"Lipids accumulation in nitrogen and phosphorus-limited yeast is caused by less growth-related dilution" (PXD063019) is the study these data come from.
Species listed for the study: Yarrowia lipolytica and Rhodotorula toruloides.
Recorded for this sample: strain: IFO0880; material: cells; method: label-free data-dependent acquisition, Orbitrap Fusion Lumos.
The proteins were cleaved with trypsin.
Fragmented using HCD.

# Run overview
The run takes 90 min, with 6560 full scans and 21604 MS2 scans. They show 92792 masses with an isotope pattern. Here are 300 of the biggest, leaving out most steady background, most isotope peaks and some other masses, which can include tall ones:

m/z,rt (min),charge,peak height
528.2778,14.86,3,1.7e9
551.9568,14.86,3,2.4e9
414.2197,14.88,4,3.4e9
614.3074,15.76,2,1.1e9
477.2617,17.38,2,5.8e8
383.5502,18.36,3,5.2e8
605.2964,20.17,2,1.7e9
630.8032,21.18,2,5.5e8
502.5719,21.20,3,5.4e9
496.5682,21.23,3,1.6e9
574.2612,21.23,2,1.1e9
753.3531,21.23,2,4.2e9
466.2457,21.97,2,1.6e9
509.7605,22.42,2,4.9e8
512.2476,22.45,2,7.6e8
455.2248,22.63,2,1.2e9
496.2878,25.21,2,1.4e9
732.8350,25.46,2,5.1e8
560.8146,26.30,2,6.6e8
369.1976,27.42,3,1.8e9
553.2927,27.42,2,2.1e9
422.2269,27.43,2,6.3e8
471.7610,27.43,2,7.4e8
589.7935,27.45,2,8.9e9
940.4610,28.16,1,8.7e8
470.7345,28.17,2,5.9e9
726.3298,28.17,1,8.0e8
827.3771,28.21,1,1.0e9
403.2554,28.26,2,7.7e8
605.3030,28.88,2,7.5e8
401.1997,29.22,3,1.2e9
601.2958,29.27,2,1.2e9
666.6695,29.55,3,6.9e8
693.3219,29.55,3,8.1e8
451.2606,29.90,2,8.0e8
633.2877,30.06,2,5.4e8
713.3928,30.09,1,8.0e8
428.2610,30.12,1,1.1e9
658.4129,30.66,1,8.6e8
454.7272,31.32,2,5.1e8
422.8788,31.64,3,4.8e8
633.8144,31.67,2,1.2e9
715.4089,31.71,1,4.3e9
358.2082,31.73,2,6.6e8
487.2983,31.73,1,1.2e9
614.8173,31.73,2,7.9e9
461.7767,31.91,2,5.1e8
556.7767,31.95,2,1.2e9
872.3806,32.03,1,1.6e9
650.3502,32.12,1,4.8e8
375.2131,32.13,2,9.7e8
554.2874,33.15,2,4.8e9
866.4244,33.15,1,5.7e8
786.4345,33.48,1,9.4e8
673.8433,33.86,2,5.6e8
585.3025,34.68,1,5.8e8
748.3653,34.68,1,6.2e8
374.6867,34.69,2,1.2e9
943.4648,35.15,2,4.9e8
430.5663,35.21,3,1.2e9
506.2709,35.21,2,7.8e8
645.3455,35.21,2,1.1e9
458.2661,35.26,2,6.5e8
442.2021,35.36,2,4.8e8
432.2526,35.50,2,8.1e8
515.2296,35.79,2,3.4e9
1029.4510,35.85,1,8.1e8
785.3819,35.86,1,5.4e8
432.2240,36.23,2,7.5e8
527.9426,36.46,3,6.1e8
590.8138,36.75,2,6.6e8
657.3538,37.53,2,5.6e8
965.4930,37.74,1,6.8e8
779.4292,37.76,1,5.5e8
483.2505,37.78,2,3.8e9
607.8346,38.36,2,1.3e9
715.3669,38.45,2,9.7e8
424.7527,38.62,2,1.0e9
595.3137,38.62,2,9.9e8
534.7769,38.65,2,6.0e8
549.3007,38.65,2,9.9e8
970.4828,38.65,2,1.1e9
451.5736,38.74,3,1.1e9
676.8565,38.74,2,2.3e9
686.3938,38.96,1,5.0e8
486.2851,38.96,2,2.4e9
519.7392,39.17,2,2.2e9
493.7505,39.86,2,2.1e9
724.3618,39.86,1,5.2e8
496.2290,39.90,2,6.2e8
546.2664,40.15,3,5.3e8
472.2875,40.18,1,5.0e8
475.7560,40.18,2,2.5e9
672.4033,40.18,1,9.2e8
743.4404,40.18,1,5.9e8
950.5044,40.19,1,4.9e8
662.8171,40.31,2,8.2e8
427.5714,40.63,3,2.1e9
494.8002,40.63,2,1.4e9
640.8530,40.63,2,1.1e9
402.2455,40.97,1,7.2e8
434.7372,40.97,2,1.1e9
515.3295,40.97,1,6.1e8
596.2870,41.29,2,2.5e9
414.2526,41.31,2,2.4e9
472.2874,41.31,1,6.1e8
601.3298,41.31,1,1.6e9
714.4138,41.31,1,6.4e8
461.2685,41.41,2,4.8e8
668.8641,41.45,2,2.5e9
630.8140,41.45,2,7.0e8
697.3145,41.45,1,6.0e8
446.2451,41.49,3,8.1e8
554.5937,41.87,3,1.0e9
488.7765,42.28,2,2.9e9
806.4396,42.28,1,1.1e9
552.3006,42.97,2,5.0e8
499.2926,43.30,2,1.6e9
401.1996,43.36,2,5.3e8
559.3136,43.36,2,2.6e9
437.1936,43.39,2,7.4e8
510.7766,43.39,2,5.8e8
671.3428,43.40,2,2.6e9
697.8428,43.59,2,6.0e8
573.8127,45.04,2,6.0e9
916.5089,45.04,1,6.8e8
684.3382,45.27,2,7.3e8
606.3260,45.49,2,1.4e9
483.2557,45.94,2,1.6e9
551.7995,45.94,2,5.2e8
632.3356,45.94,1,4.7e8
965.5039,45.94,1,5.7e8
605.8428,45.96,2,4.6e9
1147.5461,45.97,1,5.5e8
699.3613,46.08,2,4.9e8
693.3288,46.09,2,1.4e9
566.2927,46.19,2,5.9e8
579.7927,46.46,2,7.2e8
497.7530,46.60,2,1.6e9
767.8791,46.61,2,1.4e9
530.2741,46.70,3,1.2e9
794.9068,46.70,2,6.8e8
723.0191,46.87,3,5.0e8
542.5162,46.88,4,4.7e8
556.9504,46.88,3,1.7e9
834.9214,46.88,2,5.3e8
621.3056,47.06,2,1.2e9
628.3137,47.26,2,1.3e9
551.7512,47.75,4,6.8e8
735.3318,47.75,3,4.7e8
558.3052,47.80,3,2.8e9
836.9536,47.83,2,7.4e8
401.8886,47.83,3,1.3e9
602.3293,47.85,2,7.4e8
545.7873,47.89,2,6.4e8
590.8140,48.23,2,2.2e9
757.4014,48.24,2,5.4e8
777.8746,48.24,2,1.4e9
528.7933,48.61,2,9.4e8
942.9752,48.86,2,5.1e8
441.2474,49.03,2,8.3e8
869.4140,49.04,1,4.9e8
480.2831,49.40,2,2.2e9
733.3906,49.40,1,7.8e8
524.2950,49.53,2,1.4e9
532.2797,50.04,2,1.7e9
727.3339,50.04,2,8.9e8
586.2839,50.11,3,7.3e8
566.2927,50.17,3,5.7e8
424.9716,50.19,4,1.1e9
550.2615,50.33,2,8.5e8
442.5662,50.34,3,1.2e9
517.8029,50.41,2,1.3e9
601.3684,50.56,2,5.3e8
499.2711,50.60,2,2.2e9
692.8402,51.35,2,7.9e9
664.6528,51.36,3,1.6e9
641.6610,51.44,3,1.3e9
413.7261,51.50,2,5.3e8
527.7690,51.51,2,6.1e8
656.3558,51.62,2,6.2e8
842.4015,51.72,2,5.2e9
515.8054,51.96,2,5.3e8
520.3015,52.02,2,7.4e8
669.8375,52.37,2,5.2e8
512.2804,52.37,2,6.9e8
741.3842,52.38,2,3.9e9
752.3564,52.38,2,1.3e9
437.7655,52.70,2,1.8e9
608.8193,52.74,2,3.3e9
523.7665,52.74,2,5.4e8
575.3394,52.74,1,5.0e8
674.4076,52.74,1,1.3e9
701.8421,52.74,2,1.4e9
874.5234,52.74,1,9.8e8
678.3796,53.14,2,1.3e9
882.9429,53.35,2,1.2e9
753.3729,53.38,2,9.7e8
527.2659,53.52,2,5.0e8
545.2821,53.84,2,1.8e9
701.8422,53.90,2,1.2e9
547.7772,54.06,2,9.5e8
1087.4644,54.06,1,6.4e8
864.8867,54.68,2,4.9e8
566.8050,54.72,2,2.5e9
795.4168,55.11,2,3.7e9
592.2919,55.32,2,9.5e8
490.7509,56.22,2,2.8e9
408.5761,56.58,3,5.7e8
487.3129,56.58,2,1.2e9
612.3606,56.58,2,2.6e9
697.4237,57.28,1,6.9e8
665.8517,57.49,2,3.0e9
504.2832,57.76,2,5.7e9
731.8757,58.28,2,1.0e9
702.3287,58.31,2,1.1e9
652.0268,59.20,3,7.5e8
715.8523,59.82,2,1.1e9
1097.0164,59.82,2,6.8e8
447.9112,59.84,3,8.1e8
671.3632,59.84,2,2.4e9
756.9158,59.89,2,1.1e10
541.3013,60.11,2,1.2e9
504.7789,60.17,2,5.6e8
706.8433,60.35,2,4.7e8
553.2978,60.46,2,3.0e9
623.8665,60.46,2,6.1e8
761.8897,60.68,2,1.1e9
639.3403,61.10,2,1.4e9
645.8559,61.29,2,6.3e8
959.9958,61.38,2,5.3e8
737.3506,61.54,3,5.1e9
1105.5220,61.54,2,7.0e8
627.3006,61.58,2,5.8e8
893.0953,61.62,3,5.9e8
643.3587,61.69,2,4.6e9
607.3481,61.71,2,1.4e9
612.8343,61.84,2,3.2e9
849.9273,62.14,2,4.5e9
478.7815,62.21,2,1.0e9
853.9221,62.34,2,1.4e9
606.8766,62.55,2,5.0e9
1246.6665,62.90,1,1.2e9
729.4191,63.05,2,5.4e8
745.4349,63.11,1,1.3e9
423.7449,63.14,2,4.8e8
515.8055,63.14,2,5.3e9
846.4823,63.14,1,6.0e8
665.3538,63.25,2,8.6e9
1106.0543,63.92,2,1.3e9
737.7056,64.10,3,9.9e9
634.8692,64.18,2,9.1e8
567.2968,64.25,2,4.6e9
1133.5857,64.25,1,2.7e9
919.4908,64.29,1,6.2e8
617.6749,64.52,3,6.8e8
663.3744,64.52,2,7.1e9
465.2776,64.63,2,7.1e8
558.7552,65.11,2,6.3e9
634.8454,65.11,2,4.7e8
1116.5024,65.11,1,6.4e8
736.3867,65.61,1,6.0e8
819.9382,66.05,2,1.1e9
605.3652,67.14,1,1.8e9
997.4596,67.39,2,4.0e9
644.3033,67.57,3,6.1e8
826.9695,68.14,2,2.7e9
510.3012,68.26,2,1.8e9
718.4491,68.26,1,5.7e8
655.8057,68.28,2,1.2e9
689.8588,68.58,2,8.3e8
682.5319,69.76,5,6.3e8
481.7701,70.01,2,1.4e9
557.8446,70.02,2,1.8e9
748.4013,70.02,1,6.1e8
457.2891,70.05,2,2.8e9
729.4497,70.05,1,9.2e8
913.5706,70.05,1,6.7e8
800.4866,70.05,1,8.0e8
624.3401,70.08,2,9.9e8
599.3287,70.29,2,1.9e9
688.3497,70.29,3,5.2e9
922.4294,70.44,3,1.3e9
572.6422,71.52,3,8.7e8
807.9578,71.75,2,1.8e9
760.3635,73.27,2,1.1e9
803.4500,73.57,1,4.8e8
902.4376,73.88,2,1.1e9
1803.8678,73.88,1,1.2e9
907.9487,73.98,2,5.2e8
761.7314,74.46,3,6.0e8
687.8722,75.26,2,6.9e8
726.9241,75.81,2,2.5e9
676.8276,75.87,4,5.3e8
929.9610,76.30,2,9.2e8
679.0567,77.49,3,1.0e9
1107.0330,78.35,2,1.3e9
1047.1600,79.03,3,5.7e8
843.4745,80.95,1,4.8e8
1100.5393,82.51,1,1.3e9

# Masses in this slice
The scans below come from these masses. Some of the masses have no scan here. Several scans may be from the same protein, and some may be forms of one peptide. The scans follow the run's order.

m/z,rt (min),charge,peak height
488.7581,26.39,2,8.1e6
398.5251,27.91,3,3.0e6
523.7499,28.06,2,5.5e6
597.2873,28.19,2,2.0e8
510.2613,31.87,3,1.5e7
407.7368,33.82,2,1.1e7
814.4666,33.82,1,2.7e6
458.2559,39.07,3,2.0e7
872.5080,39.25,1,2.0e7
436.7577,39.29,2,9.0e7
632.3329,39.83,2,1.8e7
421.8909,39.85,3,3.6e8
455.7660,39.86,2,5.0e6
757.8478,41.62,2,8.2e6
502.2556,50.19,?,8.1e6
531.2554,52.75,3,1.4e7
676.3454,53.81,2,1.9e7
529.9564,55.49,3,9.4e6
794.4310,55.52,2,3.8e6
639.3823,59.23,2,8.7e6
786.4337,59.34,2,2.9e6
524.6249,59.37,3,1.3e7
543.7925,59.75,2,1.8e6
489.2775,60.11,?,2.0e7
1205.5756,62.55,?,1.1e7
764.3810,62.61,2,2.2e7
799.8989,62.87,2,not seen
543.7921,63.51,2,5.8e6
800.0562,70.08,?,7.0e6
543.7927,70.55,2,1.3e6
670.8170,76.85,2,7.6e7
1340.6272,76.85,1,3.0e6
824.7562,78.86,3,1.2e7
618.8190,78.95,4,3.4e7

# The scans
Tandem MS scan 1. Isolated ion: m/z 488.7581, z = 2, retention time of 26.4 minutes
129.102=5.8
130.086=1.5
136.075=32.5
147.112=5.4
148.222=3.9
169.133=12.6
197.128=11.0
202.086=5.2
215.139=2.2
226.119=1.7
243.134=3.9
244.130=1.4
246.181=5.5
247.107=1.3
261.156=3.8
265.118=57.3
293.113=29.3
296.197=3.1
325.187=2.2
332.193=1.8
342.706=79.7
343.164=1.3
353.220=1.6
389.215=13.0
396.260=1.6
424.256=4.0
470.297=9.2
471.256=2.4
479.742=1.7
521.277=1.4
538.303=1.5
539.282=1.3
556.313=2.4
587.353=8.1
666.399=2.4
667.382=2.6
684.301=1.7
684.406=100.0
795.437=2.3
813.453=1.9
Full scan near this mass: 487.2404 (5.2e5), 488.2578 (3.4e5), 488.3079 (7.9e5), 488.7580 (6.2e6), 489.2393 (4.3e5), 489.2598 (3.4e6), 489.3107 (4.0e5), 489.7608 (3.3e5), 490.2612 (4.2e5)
Candidate: YEPVVGANK [99%]
Protein: NADPH--cytochrome P450 reductase (AAT19DRAFT_13286, A0A2T0AE44)
Peak annotations:
mz,ion
129.10,y1-H2O
130.09,y1-NH3
136.08,Y immonium
147.11,y1
169.13,int. PV-CO
197.13,int. PV
244.13,y2-NH3
261.16,y2
265.12,a2
293.11,b2
296.20,int. PVV
332.19,y3
342.71,y7(2+)
353.22,int. PVVG
389.22,y4
424.26,int. PVVGA
471.26,y5-NH3
538.30,int. PVVGAN
587.35,y6
667.38,y7-NH3
684.41,y7
795.44,y8-H2O
813.45,y8

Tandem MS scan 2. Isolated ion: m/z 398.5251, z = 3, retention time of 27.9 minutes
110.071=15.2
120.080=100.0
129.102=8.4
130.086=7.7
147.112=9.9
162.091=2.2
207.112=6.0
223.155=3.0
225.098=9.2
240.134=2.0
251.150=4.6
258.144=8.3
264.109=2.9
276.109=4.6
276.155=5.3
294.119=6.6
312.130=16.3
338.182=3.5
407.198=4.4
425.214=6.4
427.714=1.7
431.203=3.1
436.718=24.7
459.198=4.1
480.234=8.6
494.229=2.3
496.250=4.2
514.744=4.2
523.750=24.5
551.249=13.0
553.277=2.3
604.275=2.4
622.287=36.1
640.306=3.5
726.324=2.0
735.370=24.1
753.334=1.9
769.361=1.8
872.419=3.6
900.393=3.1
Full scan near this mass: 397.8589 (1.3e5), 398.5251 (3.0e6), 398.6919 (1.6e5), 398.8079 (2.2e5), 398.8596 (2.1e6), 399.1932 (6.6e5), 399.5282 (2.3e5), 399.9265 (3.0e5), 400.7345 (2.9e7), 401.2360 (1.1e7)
Candidate: FSSHLAGSMEK [99%]
Protein: PX domain-containing protein (AAT19DRAFT_9228, A0A2T0AJP6)
Peak annotations:
mz,ion
110.07,H immonium
120.08,F immonium
129.10,y1-H2O
130.09,y1-NH3
147.11,y1
207.11,a2
223.16,int. HL-CO
225.10,int. SH
251.15,int. HL
258.14,y2-H2O
276.16,y2
294.12,int. SSH-H2O
312.13,int. SSH
338.18,int. SHL
407.20,y3
425.21,int. SSHL
427.71,y8-H2O(2+)
431.20,a4
436.72,y8(2+)
459.20,b4
480.23,y9(2+)
494.23,y4
514.74,y10-H2O(2+)
523.75,y10(2+)
551.25,y5
604.28,y6-H2O
622.29,y6
735.37,y7
769.36,b8-H2O
900.39,b9-H2O

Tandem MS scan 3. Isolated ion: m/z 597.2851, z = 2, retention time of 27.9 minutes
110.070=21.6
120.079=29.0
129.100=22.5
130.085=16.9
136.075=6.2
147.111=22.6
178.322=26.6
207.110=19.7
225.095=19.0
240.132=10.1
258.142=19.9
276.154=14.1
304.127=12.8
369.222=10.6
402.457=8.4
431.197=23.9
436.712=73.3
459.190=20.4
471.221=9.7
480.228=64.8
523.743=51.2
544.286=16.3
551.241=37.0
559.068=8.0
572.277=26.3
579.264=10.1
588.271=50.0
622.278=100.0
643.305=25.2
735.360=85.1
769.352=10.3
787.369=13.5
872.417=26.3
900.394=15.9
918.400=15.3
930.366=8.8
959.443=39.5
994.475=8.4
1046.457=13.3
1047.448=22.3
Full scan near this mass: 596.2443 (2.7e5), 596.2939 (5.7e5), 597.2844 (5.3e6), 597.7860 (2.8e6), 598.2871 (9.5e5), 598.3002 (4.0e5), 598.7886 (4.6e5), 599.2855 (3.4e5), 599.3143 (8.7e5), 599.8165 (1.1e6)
The same neutral mass as scan 2, at another charge and at about the same time. Recurring here: that scan's y1, y2, y5, y6, y7, y8(2+), y9(2+) and y10(2+).
Candidate: FSSHLAGSMEK [99%]
Protein: PX domain-containing protein (AAT19DRAFT_9228, A0A2T0AJP6)
Peak annotations:
mz,ion
110.07,H immonium
120.08,F immonium
129.10,y1-H2O
130.09,y1-NH3
147.11,y1
207.11,a2
225.10,int. SH
258.14,y2-H2O
276.15,y2
304.13,b3-H2O
431.20,a4
436.71,y8(2+)
459.19,b4
471.22,y9-H2O(2+)
480.23,y9(2+)
523.74,y10(2+)
551.24,y5
572.28,b5
588.27,prec-H2O(2+)
622.28,y6
643.31,b6
735.36,y7
769.35,b8-H2O
787.37,b8
872.42,y8
900.39,b9-H2O
918.40,b9
959.44,y9
1047.45,b10

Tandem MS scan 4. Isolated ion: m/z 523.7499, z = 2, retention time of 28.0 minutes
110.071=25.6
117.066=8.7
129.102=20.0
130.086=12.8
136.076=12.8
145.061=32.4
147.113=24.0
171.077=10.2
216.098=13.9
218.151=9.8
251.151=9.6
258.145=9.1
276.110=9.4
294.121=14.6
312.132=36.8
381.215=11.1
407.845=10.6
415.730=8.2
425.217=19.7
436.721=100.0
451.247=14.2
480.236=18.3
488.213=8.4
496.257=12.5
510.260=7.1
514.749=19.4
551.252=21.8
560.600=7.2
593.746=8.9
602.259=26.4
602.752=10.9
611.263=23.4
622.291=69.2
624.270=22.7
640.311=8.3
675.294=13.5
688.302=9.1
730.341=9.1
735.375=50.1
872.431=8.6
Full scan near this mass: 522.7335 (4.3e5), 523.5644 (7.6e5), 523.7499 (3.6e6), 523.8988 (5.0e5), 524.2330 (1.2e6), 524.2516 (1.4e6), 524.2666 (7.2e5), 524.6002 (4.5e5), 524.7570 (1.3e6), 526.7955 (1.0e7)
Compared with scan 2, this peptide measures about 147.07 Da lighter. The peaks in common include that scan's y1, y5, y6, y7, y8(2+) and y9(2+). Shifted by that mass: that scan's b4 to 312.13 (b3 here).
Candidate: SSHLAGSMEK [99%]
Protein: PX domain-containing protein (AAT19DRAFT_9228, A0A2T0AJP6)
Peak annotations:
mz,ion
110.07,H immonium
117.07,int. GS-CO
129.10,y1-H2O
130.09,y1-NH3
145.06,int. GS
147.11,y1
216.10,int. AGS
251.15,int. HL
258.15,y2-H2O
294.12,b3-H2O
312.13,b3
425.22,b4
436.72,y8(2+)
480.24,y9(2+)
496.26,b5
514.75,prec-H2O(2+)
551.25,y5
622.29,y6
640.31,b7
735.38,y7
872.43,y8

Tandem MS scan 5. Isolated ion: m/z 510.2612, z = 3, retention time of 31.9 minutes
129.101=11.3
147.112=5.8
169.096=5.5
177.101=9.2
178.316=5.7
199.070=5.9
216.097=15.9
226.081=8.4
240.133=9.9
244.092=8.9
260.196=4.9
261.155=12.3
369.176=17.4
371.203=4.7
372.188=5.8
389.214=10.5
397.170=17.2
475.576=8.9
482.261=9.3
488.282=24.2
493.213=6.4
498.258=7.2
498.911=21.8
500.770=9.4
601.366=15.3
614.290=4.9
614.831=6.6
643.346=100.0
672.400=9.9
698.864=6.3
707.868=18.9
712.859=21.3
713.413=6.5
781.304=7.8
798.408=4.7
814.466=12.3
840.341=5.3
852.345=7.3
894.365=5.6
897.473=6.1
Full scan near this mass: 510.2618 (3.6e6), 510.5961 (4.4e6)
Candidate: NEGDRVGEALVQNK [99%]
Protein: NADPH--cytochrome P450 reductase (AAT19DRAFT_13286, A0A2T0AE44)
Peak annotations:
mz,ion
129.10,y1-H2O
147.11,y1
216.10,a2
226.08,b2-H2O
244.09,b2
261.16,y2
371.20,y3-H2O
372.19,y3-NH3
389.21,y3
488.28,y4
601.37,y5
614.83,y11(2+)
643.35,y12(2+)
672.40,y6
698.86,y13-H2O(2+)
707.87,y13(2+)
840.34,b8-NH3

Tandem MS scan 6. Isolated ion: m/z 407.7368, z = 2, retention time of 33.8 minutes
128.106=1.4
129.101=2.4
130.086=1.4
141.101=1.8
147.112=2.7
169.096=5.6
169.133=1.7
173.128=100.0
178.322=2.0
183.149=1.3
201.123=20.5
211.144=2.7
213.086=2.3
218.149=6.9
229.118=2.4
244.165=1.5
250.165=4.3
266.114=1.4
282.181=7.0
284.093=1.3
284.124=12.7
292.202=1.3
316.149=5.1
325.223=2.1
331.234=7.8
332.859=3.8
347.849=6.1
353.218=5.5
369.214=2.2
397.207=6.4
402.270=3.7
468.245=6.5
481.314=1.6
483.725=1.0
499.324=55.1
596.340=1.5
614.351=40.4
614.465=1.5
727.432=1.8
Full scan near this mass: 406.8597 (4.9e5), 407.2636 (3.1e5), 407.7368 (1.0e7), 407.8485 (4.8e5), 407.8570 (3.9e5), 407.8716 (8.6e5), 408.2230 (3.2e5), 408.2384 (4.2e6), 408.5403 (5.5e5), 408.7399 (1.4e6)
Candidate: SLDPALAK [99%]
Protein: NADPH--cytochrome P450 reductase (AAT19DRAFT_13286, A0A2T0AE44)
Peak annotations:
mz,ion
129.10,y1-H2O
130.09,y1-NH3
141.10,int. PA-CO
147.11,y1
169.10,int. PA
173.13,a2
201.12,b2
213.09,int. DP
218.15,y2
229.12,int. LD
250.17,y5(2+)
282.18,int. PAL
284.12,int. DPA
316.15,b3
331.23,y3
353.22,int. PALA
397.21,int. LDPA
402.27,y4
499.32,y5
596.34,y6-H2O
614.35,y6
727.43,y7

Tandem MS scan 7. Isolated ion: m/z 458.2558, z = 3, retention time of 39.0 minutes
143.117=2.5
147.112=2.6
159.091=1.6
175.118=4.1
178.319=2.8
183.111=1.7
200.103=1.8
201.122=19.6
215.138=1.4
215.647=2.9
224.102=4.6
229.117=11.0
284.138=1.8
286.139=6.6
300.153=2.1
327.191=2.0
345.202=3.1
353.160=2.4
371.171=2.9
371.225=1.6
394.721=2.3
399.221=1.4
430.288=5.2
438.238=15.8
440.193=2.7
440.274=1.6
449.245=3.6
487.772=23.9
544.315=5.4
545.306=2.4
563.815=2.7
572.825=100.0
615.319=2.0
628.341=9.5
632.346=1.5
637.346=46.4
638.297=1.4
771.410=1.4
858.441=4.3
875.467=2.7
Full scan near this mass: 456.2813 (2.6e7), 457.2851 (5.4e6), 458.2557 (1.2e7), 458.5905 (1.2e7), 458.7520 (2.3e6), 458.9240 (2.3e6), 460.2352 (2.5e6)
Candidate: VEGLVSGVSDVRR [99%]
Protein: Uncharacterized protein (FGENESH: predicted gene_11.171, A0A0K3CJH1)
Peak annotations:
mz,ion
175.12,y1
201.12,a2
215.65,y3(2+)
229.12,b2
286.14,b3
300.15,int. EGL
371.23,a4
394.72,y7(2+)
399.22,b4
430.29,y3
438.24,y8(2+)
487.77,y9(2+)
544.32,y10(2+)
563.82,y11-H2O(2+)
572.83,y11(2+)
615.32,y5-NH3
628.34,y12-H2O(2+)
632.35,y5
637.35,y12(2+)
771.41,y7-NH3
858.44,y8-NH3
875.47,y8

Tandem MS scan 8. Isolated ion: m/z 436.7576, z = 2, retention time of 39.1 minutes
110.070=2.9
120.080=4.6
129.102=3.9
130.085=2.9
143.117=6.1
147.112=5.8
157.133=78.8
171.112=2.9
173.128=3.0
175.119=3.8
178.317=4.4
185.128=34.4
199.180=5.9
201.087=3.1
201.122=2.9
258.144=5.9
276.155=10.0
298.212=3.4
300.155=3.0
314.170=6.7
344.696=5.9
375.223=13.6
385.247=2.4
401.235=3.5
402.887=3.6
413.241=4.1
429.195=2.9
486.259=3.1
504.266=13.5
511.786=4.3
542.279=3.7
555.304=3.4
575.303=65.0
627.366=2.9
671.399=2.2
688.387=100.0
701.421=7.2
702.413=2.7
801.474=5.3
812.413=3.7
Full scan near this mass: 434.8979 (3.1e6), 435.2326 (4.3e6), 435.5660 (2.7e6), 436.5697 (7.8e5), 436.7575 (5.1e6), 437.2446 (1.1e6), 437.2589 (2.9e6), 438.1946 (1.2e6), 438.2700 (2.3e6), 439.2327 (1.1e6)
Candidate: ALIAEVEK [99%]
Protein: isopentenyl-diphosphate Delta-isomerase (AAT19DRAFT_16203, A0A2T0A644)
Peak annotations:
mz,ion
129.10,y1-H2O
130.09,y1-NH3
147.11,y1
157.13,a2
185.13,b2
201.09,int. AE
258.14,y2-H2O
276.16,y2
298.21,b3
300.16,int. AEV
314.17,int. IAE
344.70,y6(2+)
375.22,y3
401.24,y7(2+)
413.24,int. IAEV
429.20,int. AEVE
486.26,y4-H2O
504.27,y4
575.30,y5
688.39,y6
801.47,y7

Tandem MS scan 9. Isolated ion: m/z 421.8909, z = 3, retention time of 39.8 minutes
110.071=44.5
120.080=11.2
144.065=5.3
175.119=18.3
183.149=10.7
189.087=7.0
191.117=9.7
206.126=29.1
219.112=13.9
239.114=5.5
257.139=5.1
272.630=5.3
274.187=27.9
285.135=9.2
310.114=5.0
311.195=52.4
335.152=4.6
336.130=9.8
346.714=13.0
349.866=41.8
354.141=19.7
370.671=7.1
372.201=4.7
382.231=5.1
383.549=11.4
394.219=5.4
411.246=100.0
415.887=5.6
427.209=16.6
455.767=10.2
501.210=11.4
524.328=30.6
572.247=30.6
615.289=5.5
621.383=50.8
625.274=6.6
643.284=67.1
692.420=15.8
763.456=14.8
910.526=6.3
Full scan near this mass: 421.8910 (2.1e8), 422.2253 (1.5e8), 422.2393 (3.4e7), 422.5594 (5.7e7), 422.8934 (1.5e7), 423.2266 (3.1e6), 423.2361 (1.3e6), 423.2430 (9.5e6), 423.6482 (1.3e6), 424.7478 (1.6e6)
Candidate: DTHFAAPIHVR [99%]
Protein: NADPH--cytochrome P450 reductase (AAT19DRAFT_13286, A0A2T0AE44)
Peak annotations:
mz,ion
110.07,H immonium
120.08,F immonium
175.12,y1
189.09,a2
191.12,int. FA-CO
206.13,y3(2+)
219.11,int. FA
239.11,int. TH
257.14,int. HF-CO
274.19,y2
285.14,int. HF
311.20,y5(2+)
336.13,b3-H2O
346.71,y6(2+)
349.87,y9(3+)
354.14,b3
370.67,b7(2+)
382.23,y7(2+)
383.55,y10(3+)
394.22,y3-NH3
411.25,y3
415.89,prec-H2O(3+)
427.21,b8(2+)
455.77,y8(2+)
501.21,b4
524.33,y4
572.25,b5
615.29,a6
621.38,y5
625.27,b6-H2O
643.28,b6
692.42,y6
763.46,y7
910.53,y8

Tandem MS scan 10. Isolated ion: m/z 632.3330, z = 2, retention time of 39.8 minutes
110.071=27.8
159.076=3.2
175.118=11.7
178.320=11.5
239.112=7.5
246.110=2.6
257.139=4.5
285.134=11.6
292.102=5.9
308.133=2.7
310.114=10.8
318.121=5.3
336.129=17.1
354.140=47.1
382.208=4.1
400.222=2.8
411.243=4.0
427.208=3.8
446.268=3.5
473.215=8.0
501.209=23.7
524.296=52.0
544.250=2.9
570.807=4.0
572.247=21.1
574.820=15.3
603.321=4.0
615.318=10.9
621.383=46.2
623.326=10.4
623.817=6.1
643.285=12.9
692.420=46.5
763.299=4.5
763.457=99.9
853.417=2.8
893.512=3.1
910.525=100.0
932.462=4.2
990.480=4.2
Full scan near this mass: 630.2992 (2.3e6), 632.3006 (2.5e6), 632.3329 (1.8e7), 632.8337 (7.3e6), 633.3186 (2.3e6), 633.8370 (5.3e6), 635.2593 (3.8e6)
Same neutral mass as scan 9, at another charge and at about the same time. Recurring here: scan 9's b5, b6, y1, y3, y5, y6, y7 and y8.
Candidate: DTHFAAPIHVR [99%]
Protein: NADPH--cytochrome P450 reductase (AAT19DRAFT_13286, A0A2T0AE44)
Peak annotations:
mz,ion
110.07,H immonium
175.12,y1
239.11,int. TH
257.14,int. HF-CO
285.13,int. HF
336.13,b3-H2O
354.14,b3
411.24,y3
427.21,int. HFAA
473.22,a4
501.21,b4
524.30,y9(2+)
544.25,a5
572.25,b5
574.82,y10(2+)
621.38,y5
623.33,prec-H2O(2+)
623.82,prec-NH3(2+)
643.29,b6
692.42,y6
763.46,y7
853.42,b8
910.53,y8
990.48,b9

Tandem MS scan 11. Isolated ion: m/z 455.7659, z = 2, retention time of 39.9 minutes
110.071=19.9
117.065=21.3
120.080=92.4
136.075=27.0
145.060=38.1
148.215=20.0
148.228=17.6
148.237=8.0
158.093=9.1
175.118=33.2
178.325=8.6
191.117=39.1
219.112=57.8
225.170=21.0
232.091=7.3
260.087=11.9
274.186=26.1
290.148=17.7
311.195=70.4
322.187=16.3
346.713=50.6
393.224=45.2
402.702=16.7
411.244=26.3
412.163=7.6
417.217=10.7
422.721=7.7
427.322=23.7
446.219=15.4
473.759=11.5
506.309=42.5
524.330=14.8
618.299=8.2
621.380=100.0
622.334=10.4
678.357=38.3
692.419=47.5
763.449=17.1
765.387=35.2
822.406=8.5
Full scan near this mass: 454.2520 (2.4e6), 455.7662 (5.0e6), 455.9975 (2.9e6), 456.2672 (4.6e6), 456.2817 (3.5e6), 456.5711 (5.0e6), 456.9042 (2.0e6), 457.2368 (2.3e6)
Against scan 9, this peptide measures about 353.13 Da lighter. The two peak together, so the shorter may have broken off the longer in the ion source. The peaks in common include that scan's y2, y3, y4, y5, y5(2+), y6, y6(2+) and y7. Moved by the same mass: scan 9's b5 to 219.11 (b2 here), b6 to 290.15 (b3 here).
Candidate: FAAPIHVR [99%]
Protein: NADPH--cytochrome P450 reductase (AAT19DRAFT_13286, A0A2T0AE44)
Peak annotations:
mz,ion
110.07,H immonium
120.08,F immonium
158.09,y1-NH3
175.12,y1
191.12,a2
219.11,b2
274.19,y2
290.15,b3
311.20,y5(2+)
346.71,y6(2+)
411.24,y3
524.33,y4
621.38,y5
692.42,y6
763.45,y7

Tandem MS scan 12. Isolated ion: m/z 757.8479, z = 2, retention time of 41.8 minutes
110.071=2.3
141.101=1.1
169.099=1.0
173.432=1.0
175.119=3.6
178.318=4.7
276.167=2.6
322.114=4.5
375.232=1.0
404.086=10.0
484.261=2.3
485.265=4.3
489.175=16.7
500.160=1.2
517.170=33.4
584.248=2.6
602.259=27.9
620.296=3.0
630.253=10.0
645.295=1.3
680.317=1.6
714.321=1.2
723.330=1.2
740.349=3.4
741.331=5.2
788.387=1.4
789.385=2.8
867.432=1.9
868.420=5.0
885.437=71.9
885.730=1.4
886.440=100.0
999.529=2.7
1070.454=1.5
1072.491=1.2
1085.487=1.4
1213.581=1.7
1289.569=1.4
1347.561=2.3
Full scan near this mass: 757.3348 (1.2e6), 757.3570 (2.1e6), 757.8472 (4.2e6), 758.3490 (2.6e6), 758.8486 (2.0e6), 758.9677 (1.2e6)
Candidate: DC[+47.9847]HLIPPAGSAETR [85%]
Protein: isopentenyl-diphosphate Delta-isomerase (AAT19DRAFT_16203, A0A2T0A644)
Peak annotations:
mz,ion
110.07,H immonium
141.10,int. PA-CO
169.10,int. PA
175.12,y1
276.17,y2
404.09,b3
489.18,a4
517.17,b4
602.26,a5
620.30,y6
630.25,b5
788.39,y8
867.43,y9-H2O
868.42,y9-NH3
885.44,y9

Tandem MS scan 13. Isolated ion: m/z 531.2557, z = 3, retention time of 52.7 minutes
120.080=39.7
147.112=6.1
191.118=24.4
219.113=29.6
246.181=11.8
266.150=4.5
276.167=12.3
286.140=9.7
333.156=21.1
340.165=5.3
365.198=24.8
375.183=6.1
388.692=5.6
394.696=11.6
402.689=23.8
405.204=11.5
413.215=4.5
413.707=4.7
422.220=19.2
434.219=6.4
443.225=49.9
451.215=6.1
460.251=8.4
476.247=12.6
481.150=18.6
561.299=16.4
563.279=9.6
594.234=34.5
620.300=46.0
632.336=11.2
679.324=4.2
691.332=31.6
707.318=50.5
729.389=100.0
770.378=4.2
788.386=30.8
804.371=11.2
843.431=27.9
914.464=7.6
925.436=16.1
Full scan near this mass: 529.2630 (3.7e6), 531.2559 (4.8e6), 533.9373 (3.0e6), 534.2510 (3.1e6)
Compared with scan 12, this peptide measures about 77.06 Da heavier. Recurring here: that scan's y2, y6 and y8. Shifted by that mass: that scan's b3 to 481.15, b4 to 594.23, b5 to 707.32.
Candidate: DC[+125.0477]HLIPPAGSAETR [99%]
Protein: isopentenyl-diphosphate Delta-isomerase (AAT19DRAFT_16203, A0A2T0A644)
Peak annotations:
mz,ion
266.15,int. PPA
276.17,y2
394.70,y8(2+)
402.69,b6(2+)
434.22,y9-H2O(2+)
443.23,y9(2+)
451.22,b7(2+)
476.25,y4
481.15,b3
563.28,y5
594.23,b4
620.30,y6
679.32,a5
691.33,y7
707.32,b5
770.38,y8-H2O
788.39,y8
804.37,b6

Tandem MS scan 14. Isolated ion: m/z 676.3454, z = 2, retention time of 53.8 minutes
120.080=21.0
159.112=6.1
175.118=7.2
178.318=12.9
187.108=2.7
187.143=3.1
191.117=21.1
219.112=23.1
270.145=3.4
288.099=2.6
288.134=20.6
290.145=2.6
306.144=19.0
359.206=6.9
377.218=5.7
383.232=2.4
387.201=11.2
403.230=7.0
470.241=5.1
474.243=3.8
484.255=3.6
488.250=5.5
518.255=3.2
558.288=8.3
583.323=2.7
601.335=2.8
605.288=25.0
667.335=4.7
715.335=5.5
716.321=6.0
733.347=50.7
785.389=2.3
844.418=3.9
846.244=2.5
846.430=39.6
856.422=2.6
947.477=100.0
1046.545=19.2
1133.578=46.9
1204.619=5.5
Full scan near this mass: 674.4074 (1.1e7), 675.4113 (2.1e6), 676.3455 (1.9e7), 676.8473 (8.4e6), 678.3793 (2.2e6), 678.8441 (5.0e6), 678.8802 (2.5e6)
Candidate: FASVTIQSDLDR [99%]
Protein: PX domain-containing protein (AAT19DRAFT_9228, A0A2T0AJP6)
Peak annotations:
mz,ion
120.08,F immonium
159.11,int. SV-CO
175.12,y1
187.11,int. SV
191.12,a2
219.11,b2
288.13,b3-H2O
290.15,y2
306.14,b3
387.20,b4-H2O
403.23,y3
474.24,y8(2+)
488.25,b5-H2O
518.26,y4
558.29,y10-H2O(2+)
601.34,b6-H2O
605.29,y5
667.34,prec-H2O(2+)
715.34,y6-H2O
716.32,y6-NH3
733.35,y6
846.43,y7
947.48,y8
1046.55,y9
1133.58,y10
1204.62,y11

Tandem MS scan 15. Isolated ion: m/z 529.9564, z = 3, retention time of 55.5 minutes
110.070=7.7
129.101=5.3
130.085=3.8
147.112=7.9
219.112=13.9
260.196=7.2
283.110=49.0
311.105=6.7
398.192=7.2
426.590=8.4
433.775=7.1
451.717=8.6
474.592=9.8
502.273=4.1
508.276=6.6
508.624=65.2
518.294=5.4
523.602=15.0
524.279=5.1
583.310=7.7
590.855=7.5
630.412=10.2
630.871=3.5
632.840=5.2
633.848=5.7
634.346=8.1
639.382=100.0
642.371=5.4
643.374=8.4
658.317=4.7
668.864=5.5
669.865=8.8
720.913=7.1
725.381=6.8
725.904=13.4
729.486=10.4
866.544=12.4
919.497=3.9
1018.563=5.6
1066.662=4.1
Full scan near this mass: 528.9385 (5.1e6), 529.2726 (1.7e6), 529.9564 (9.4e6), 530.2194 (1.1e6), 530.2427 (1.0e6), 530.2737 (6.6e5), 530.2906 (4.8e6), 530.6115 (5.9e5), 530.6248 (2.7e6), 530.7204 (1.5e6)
Candidate: M[+15.9949]YPNSIHVTAVVLK [99%]
Protein: NADPH--cytochrome P450 reductase (AAT19DRAFT_13286, A0A2T0AE44)
Peak annotations:
mz,ion
110.07,H immonium
129.10,y1-H2O
130.09,y1-NH3
147.11,y1
260.20,y2
283.11,a2
311.11,b2
426.59,y12(3+)
433.78,y8(2+)
508.62,prec-CH4SO(3+)
524.28,prec-NH3(3+)
590.86,y11(2+)
630.41,y6
630.87,y12-NH3(2+)
639.38,y12(2+)
658.32,b6-CH4SO
720.91,y13(2+)
729.49,y7
866.54,y8
1066.66,y10

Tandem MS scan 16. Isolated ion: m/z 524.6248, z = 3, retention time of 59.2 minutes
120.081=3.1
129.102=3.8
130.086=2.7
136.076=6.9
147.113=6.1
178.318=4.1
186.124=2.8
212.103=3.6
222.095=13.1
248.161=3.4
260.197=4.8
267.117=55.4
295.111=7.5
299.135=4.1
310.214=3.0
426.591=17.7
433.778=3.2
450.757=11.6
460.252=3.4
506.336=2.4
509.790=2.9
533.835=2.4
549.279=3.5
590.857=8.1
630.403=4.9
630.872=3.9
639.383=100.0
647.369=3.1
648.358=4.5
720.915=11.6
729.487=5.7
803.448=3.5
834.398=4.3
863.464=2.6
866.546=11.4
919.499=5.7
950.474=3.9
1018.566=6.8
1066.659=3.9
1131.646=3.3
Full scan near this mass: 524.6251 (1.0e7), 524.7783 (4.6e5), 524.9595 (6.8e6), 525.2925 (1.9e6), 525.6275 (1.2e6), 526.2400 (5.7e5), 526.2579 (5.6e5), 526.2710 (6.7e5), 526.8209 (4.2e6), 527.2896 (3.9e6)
Against scan 15, the neutral mass is about 15.99 Da lighter. The peaks in common include scan 15's y7, y8, y8(2+), y10, y11(2+), y12(2+), y12(3+) and y13(2+). Moved by the same mass: that scan's b2 to 295.11.
Candidate: MYPNSIHVTAVVLK [99%]
Protein: NADPH--cytochrome P450 reductase (AAT19DRAFT_13286, A0A2T0AE44)
Peak annotations:
mz,ion
129.10,y1-H2O
130.09,y1-NH3
136.08,Y immonium
147.11,y1
212.10,int. PN
260.20,y2
267.12,a2
295.11,b2
299.14,int. PNS
426.59,y12(3+)
433.78,y8(2+)
533.84,y10(2+)
549.28,int. PNSIH
590.86,y11(2+)
630.87,y12-NH3(2+)
639.38,y12(2+)
720.92,y13(2+)
729.49,y7
866.55,y8
1066.66,y10

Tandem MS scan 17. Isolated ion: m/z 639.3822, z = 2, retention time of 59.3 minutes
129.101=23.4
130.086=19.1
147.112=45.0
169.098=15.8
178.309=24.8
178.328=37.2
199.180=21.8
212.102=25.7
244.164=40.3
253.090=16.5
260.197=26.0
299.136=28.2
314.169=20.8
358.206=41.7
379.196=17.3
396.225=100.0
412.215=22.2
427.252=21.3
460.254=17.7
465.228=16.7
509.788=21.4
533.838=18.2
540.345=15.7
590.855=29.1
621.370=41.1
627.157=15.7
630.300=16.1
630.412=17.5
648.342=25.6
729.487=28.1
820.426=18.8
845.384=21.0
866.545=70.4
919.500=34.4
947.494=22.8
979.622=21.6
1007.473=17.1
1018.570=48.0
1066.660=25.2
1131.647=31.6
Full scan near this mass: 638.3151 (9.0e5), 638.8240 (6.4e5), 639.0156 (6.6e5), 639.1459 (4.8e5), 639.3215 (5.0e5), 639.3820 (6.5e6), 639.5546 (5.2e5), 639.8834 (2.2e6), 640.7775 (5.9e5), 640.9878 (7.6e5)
Against scan 16, this peptide measures about 294.10 Da lighter. Shared peaks include that scan's y1, y2, y7, y8, y10, y10(2+) and y11(2+).
Candidate: PNSIHVTAVVLK [99%]
Protein: NADPH--cytochrome P450 reductase (AAT19DRAFT_13286, A0A2T0AE44)
Peak annotations:
mz,ion
129.10,y1-H2O
130.09,y1-NH3
147.11,y1
212.10,b2
260.20,y2
299.14,b3
412.22,b4
460.25,b9(2+)
509.79,b10(2+)
533.84,y10(2+)
590.86,y11(2+)
630.41,y6
648.34,b6
729.49,y7
820.43,b8
866.55,y8
919.50,b9
979.62,y9
1018.57,b10
1066.66,y10
1131.65,b11

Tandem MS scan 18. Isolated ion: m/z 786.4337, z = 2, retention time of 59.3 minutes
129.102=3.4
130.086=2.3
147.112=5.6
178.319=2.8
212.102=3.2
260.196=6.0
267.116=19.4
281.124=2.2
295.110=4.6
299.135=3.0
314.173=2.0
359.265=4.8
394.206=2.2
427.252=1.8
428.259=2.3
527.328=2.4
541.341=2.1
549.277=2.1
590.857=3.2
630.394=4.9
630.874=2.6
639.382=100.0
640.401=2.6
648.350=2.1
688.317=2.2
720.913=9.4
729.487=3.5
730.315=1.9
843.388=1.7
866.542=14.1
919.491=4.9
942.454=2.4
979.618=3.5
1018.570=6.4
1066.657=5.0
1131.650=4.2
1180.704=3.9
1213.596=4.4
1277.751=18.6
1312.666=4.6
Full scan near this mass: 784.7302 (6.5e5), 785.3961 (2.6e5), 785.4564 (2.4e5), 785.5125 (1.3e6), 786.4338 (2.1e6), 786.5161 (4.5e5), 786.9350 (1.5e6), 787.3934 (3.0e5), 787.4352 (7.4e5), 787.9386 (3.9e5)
Same neutral mass as scan 16, at another charge and at about the same time. Recurring here: scan 16's y1, y2, y7, y8, y10, y11(2+), y12(2+) and y13(2+).
Candidate: MYPNSIHVTAVVLK [99%]
Protein: NADPH--cytochrome P450 reductase (AAT19DRAFT_13286, A0A2T0AE44)
Peak annotations:
mz,ion
129.10,y1-H2O
130.09,y1-NH3
147.11,y1
212.10,int. PN
260.20,y2
267.12,a2
281.12,int. PNS-H2O
295.11,b2
299.14,int. PNS
359.27,y3
549.28,int. PNSIH
590.86,y11(2+)
630.87,y12-NH3(2+)
639.38,y12(2+)
688.32,b6-H2O
720.91,y13(2+)
729.49,y7
843.39,b7
866.54,y8
942.45,b8
979.62,y9
1066.66,y10
1180.70,y11
1213.60,b11
1277.75,y12
1312.67,b12

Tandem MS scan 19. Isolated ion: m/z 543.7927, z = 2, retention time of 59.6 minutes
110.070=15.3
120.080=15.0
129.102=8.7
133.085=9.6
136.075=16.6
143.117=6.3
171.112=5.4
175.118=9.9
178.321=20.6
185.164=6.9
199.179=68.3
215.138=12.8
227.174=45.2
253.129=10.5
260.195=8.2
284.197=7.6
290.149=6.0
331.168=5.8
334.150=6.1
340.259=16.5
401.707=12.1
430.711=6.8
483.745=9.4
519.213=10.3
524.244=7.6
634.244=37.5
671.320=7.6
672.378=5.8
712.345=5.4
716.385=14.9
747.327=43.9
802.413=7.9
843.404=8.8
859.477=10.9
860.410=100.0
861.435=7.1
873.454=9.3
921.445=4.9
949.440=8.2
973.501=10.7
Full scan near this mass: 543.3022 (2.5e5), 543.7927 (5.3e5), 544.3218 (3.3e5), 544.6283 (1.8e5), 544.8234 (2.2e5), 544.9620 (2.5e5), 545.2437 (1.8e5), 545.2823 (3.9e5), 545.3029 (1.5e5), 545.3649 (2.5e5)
Candidate: LILLDNDDR [98%]
Protein: isopentenyl-diphosphate Delta-isomerase (AAT19DRAFT_16203, A0A2T0A644)
Peak annotations:
mz,ion
175.12,y1
199.18,a2
227.17,b2
290.15,y2
340.26,b3
430.71,y7(2+)
519.21,y4
634.24,y5
747.33,y6
860.41,y7
973.50,y8

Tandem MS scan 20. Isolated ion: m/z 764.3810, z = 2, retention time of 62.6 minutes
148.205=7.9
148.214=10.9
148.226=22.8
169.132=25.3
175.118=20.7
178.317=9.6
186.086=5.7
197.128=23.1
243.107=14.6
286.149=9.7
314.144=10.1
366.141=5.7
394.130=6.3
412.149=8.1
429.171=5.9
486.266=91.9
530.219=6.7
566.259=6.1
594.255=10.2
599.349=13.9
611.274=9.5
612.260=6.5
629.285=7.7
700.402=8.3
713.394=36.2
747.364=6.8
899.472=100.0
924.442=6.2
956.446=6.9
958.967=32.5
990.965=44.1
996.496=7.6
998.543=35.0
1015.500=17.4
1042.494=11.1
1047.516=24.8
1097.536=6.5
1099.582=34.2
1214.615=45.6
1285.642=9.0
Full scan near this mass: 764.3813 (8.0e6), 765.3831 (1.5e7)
Candidate: AGNADTVWNIPVDR [99%]
Protein: NADPH--cytochrome P450 reductase (AAT19DRAFT_13286, A0A2T0AE44)
Peak annotations:
mz,ion
169.13,int. PV-CO
175.12,y1
186.09,int. NA
197.13,int. PV
243.11,b3
286.15,a4
314.14,b4
412.15,b5-NH3
429.17,b5
486.27,y4
530.22,b6
599.35,y5
611.27,b7-H2O
612.26,b7-NH3
629.29,b7
713.39,y6
899.47,y7
998.54,y8
1042.49,b10
1099.58,y9
1214.62,y10
1285.64,y11

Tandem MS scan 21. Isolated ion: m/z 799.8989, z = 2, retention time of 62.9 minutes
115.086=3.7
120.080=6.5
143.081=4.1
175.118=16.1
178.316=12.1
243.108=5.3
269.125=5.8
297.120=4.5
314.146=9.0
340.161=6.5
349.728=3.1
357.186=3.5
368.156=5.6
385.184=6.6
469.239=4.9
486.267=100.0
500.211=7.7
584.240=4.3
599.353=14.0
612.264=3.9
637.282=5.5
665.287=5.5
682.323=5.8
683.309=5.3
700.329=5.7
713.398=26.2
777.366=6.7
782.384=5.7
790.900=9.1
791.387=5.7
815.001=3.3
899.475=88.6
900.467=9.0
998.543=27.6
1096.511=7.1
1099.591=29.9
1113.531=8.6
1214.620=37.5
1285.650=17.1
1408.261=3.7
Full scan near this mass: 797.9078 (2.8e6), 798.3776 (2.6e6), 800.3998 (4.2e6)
Compared with scan 20, this peptide measures about 71.04 Da heavier. The peaks in common include scan 20's y4, y5, y6, y7, y8, y9, y10 and y11. Shifted by that mass: that scan's b3 to 314.15 (b4 here), b4 to 385.18 (b5 here), b5 to 500.21 (b6 here), b7 to 700.33 (b8 here), b10 to 1113.53 (b11 here).
Candidate: AAGNADTVWNIPVDR [99%]
Protein: NADPH--cytochrome P450 reductase (AAT19DRAFT_13286, A0A2T0AE44)
Peak annotations:
mz,ion
115.09,a2
143.08,b2
175.12,y1
243.11,int. AGN
297.12,b4-NH3
314.15,b4
357.19,a5
368.16,b5-NH3
385.18,b5
469.24,y4-NH3
486.27,y4
500.21,b6
599.35,y5
682.32,b8-H2O
700.33,b8
713.40,y6
790.90,prec-H2O(2+)
791.39,prec-NH3(2+)
899.48,y7
998.54,y8
1096.51,b11-NH3
1099.59,y9
1113.53,b11
1214.62,y10
1285.65,y11

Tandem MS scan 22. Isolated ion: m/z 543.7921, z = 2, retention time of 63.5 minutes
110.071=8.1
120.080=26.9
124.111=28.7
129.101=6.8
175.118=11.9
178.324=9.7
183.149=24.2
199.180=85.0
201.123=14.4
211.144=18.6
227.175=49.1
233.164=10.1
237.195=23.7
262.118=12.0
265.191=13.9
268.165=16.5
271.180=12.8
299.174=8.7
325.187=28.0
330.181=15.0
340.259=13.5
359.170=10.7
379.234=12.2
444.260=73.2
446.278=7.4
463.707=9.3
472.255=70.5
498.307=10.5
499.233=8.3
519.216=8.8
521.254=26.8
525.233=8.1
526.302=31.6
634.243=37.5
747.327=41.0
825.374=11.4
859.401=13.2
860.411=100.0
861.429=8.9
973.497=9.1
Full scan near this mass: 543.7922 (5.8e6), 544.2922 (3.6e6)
The same precursor as scan 19, but 4 min later. Recurring here: scan 19's b2, b3, y1, y4, y5, y6, y7 and y8.
Candidate: LILLDNDDR [95%]
Protein: isopentenyl-diphosphate Delta-isomerase (AAT19DRAFT_16203, A0A2T0A644)
Peak annotations:
mz,ion
175.12,y1
199.18,a2
227.18,b2
340.26,b3
519.22,y4
634.24,y5
747.33,y6
860.41,y7
973.50,y8

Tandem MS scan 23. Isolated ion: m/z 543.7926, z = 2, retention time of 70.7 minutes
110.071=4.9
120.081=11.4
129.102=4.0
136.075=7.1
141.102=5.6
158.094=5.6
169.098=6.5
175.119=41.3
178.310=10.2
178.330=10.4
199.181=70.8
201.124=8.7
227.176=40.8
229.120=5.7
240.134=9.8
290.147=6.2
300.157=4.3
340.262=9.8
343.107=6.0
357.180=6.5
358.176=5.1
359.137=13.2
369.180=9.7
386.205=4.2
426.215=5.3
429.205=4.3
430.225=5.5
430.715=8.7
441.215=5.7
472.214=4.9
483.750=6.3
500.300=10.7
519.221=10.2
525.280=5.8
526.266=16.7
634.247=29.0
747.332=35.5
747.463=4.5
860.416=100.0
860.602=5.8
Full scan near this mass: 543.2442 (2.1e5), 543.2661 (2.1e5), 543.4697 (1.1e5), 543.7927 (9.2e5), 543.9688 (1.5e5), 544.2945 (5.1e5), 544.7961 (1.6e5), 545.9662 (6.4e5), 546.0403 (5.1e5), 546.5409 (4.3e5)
The same precursor as scan 19, but 11 min later. Recurring here: that scan's b3, y1, y2, y4, y5, y6, y7 and y7(2+).
Candidate: LILLDNDDR [95%]
Protein: isopentenyl-diphosphate Delta-isomerase (AAT19DRAFT_16203, A0A2T0A644)
Peak annotations:
mz,ion
158.09,y1-NH3
175.12,y1
199.18,a2
201.12,int. LD-CO
227.18,b2
229.12,int. LD
290.15,y2
340.26,b3
430.72,y7(2+)
519.22,y4
634.25,y5
747.33,y6
860.42,y7

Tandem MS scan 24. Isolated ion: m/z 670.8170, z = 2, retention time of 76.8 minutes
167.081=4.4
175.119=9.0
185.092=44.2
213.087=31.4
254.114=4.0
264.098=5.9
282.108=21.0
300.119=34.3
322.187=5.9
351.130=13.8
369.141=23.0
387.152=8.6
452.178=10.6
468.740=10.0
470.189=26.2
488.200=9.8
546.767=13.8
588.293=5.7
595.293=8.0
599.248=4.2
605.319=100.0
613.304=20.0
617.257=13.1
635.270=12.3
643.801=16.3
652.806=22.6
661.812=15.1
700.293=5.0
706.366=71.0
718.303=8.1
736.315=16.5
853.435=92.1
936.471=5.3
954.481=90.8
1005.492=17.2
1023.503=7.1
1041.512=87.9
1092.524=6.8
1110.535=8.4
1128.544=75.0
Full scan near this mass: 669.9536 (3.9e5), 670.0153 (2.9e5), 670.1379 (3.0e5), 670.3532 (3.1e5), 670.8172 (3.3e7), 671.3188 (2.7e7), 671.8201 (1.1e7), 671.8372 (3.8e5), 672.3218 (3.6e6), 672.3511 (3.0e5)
Candidate: DPSSTFTPWFR [99%]
Protein: isopentenyl-diphosphate Delta-isomerase (AAT19DRAFT_16203, A0A2T0A644)
Peak annotations:
mz,ion
175.12,y1
185.09,a2
213.09,b2
282.11,b3-H2O
300.12,b3
322.19,y2
369.14,b4-H2O
387.15,b4
468.74,y7-H2O(2+)
470.19,b5-H2O
488.20,b5
588.29,y4-NH3
605.32,y4
613.30,y10(2+)
617.26,b6-H2O
635.27,b6
661.81,prec-H2O(2+)
706.37,y5
718.30,b7-H2O
736.32,b7
853.44,y6
936.47,y7-H2O
954.48,y7
1023.50,y8-H2O
1041.51,y8
1110.54,y9-H2O
1128.54,y9

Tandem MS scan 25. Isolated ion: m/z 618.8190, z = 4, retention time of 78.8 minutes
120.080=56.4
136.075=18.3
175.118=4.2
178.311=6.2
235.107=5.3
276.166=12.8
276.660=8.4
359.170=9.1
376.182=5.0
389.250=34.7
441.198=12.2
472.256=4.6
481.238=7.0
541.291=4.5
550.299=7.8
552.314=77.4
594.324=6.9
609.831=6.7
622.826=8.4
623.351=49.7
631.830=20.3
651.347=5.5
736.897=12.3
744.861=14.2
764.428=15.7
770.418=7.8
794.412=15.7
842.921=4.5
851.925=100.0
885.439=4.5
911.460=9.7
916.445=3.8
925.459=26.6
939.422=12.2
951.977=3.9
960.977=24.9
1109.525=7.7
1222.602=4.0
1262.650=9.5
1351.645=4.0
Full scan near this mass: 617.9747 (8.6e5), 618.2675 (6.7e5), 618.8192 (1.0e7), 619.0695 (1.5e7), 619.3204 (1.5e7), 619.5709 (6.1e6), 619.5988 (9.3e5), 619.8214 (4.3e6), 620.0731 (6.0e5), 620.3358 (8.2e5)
Candidate: LTHELGIPHTYPLDDFAYLTR [99%]
Protein: isopentenyl-diphosphate Delta-isomerase (AAT19DRAFT_16203, A0A2T0A644)
Peak annotations:
mz,ion
120.08,F immonium
136.08,Y immonium
175.12,y1
235.11,int. AY
276.17,y2
276.66,y4(2+)
389.25,y3
441.20,int. PLDD
481.24,b4
541.29,b10-H2O(2+)
550.30,b10(2+)
552.31,y4
594.32,b5
622.83,b11-H2O(2+)
623.35,y5
631.83,b11(2+)
651.35,b6
736.90,b13(2+)
764.43,b7
770.42,y6
794.41,b14(2+)
842.92,b15-H2O(2+)
851.93,b15(2+)
885.44,y7
911.46,y15(2+)
916.45,b16-H2O(2+)
925.46,b16(2+)
951.98,b17-H2O(2+)
960.98,b17(2+)
1262.65,b11

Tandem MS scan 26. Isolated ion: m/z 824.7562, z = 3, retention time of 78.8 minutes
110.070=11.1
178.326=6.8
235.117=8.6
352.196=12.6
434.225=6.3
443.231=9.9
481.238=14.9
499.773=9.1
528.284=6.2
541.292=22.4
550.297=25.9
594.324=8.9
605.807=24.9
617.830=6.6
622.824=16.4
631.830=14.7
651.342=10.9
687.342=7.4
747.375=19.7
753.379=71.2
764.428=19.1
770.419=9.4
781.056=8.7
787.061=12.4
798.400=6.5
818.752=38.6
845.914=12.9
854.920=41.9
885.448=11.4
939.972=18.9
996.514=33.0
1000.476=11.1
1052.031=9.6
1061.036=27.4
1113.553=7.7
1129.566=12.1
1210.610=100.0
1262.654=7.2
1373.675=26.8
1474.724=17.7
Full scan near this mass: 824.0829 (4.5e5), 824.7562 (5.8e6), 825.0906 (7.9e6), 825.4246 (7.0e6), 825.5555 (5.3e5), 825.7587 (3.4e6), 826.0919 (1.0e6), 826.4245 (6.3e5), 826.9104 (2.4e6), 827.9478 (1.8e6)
The same neutral mass as scan 25, at another charge and at about the same time. Shared peaks include scan 25's b5, b6, b7, b10(2+), b11, b11(2+), y6 and y7.
Candidate: LTHELGIPHTYPLDDFAYLTR [99%]
Protein: isopentenyl-diphosphate Delta-isomerase (AAT19DRAFT_16203, A0A2T0A644)
Peak annotations:
mz,ion
110.07,H immonium
235.12,int. PH
352.20,b3
434.23,y7-H2O(2+)
443.23,y7(2+)
481.24,b4
499.77,b9(2+)
541.29,b10-H2O(2+)
550.30,b10(2+)
594.32,b5
605.81,y10(2+)
622.82,b11-H2O(2+)
631.83,b11(2+)
651.34,b6
687.34,y11(2+)
753.38,y19(3+)
764.43,b7
770.42,y6
787.06,y20(3+)
818.75,prec-H2O(3+)
845.91,y14-H2O(2+)
854.92,y14(2+)
885.45,y7
939.97,y16(2+)
996.51,y17(2+)
1000.48,y8
1052.03,y18-H2O(2+)
1061.04,y18(2+)
1113.55,y9
1129.57,y19(2+)
1210.61,y10
1262.65,b11
1373.68,y11
1474.72,y12

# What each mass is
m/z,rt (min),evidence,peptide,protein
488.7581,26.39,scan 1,YEPVVGANK,NADPH--cytochrome P450 reductase (A0A2T0AE44)
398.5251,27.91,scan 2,FSSHLAGSMEK,PX domain-containing protein (A0A2T0AJP6)
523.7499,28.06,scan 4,SSHLAGSMEK,PX domain-containing protein (A0A2T0AJP6)
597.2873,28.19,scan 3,FSSHLAGSMEK,PX domain-containing protein (A0A2T0AJP6)
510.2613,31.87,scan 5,NEGDRVGEALVQNK,NADPH--cytochrome P450 reductase (A0A2T0AE44)
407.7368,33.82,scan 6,SLDPALAK,NADPH--cytochrome P450 reductase (A0A2T0AE44)
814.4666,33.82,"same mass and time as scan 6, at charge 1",SLDPALAK,NADPH--cytochrome P450 reductase (A0A2T0AE44)
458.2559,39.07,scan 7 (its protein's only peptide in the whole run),VEGLVSGVSDVRR,Uncharacterized protein (A0A0K3CJH1) (rests on one peptide)
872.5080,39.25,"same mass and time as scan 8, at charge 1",ALIAEVEK,isopentenyl-diphosphate Delta-isomerase (A0A2T0A644)
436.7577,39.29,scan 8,ALIAEVEK,isopentenyl-diphosphate Delta-isomerase (A0A2T0A644)
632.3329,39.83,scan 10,DTHFAAPIHVR,NADPH--cytochrome P450 reductase (A0A2T0AE44)
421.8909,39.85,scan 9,DTHFAAPIHVR,NADPH--cytochrome P450 reductase (A0A2T0AE44)
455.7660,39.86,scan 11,FAAPIHVR,NADPH--cytochrome P450 reductase (A0A2T0AE44)
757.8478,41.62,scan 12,DC[+47.9847]HLIPPAGSAETR,isopentenyl-diphosphate Delta-isomerase (A0A2T0A644)
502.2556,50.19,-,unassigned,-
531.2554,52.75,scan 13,DC[+125.0477]HLIPPAGSAETR,isopentenyl-diphosphate Delta-isomerase (A0A2T0A644)
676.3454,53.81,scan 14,FASVTIQSDLDR,PX domain-containing protein (A0A2T0AJP6)
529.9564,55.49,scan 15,M[+15.9949]YPNSIHVTAVVLK,NADPH--cytochrome P450 reductase (A0A2T0AE44)
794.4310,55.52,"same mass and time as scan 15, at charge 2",M[+15.9949]YPNSIHVTAVVLK,NADPH--cytochrome P450 reductase (A0A2T0AE44)
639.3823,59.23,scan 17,PNSIHVTAVVLK,NADPH--cytochrome P450 reductase (A0A2T0AE44)
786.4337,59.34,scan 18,MYPNSIHVTAVVLK,NADPH--cytochrome P450 reductase (A0A2T0AE44)
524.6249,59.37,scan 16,MYPNSIHVTAVVLK,NADPH--cytochrome P450 reductase (A0A2T0AE44)
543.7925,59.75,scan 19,LILLDNDDR,isopentenyl-diphosphate Delta-isomerase (A0A2T0A644)
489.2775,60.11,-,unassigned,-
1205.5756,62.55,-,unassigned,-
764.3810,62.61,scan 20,AGNADTVWNIPVDR,NADPH--cytochrome P450 reductase (A0A2T0AE44)
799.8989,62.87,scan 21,AAGNADTVWNIPVDR,NADPH--cytochrome P450 reductase (A0A2T0AE44)
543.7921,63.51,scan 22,LILLDNDDR,isopentenyl-diphosphate Delta-isomerase (A0A2T0A644)
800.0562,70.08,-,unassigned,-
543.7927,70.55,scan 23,LILLDNDDR,isopentenyl-diphosphate Delta-isomerase (A0A2T0A644)
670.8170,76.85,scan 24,DPSSTFTPWFR,isopentenyl-diphosphate Delta-isomerase (A0A2T0A644)
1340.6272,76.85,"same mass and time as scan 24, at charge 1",DPSSTFTPWFR,isopentenyl-diphosphate Delta-isomerase (A0A2T0A644)
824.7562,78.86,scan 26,LTHELGIPHTYPLDDFAYLTR,isopentenyl-diphosphate Delta-isomerase (A0A2T0A644)
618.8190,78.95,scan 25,LTHELGIPHTYPLDDFAYLTR,isopentenyl-diphosphate Delta-isomerase (A0A2T0A644)

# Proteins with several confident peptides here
- Scans 1, 5, 6, 9, 10, 11, 15, 16, 17, 18, 20 and 21: 9 peptides of NADPH--cytochrome P450 reductase (AAT19DRAFT_13286, A0A2T0AE44). These scans cover residues 346-353, 425-439, 460-482, 527-537 and 645-658 of its 739 residues.
- Scans 2, 3, 4 and 14: 3 peptides of PX domain-containing protein (AAT19DRAFT_9228, A0A2T0AJP6). These scans cover residues 306-316 and 547-558 of its 603 residues.
- Scans 8, 12, 13, 19, 22, 23, 24, 25 and 26: 5 peptides of isopentenyl-diphosphate Delta-isomerase (AAT19DRAFT_16203, A0A2T0A644). These scans cover residues 27-35, 44-57, 123-143, 195-205 and 234-241 of its 252 residues.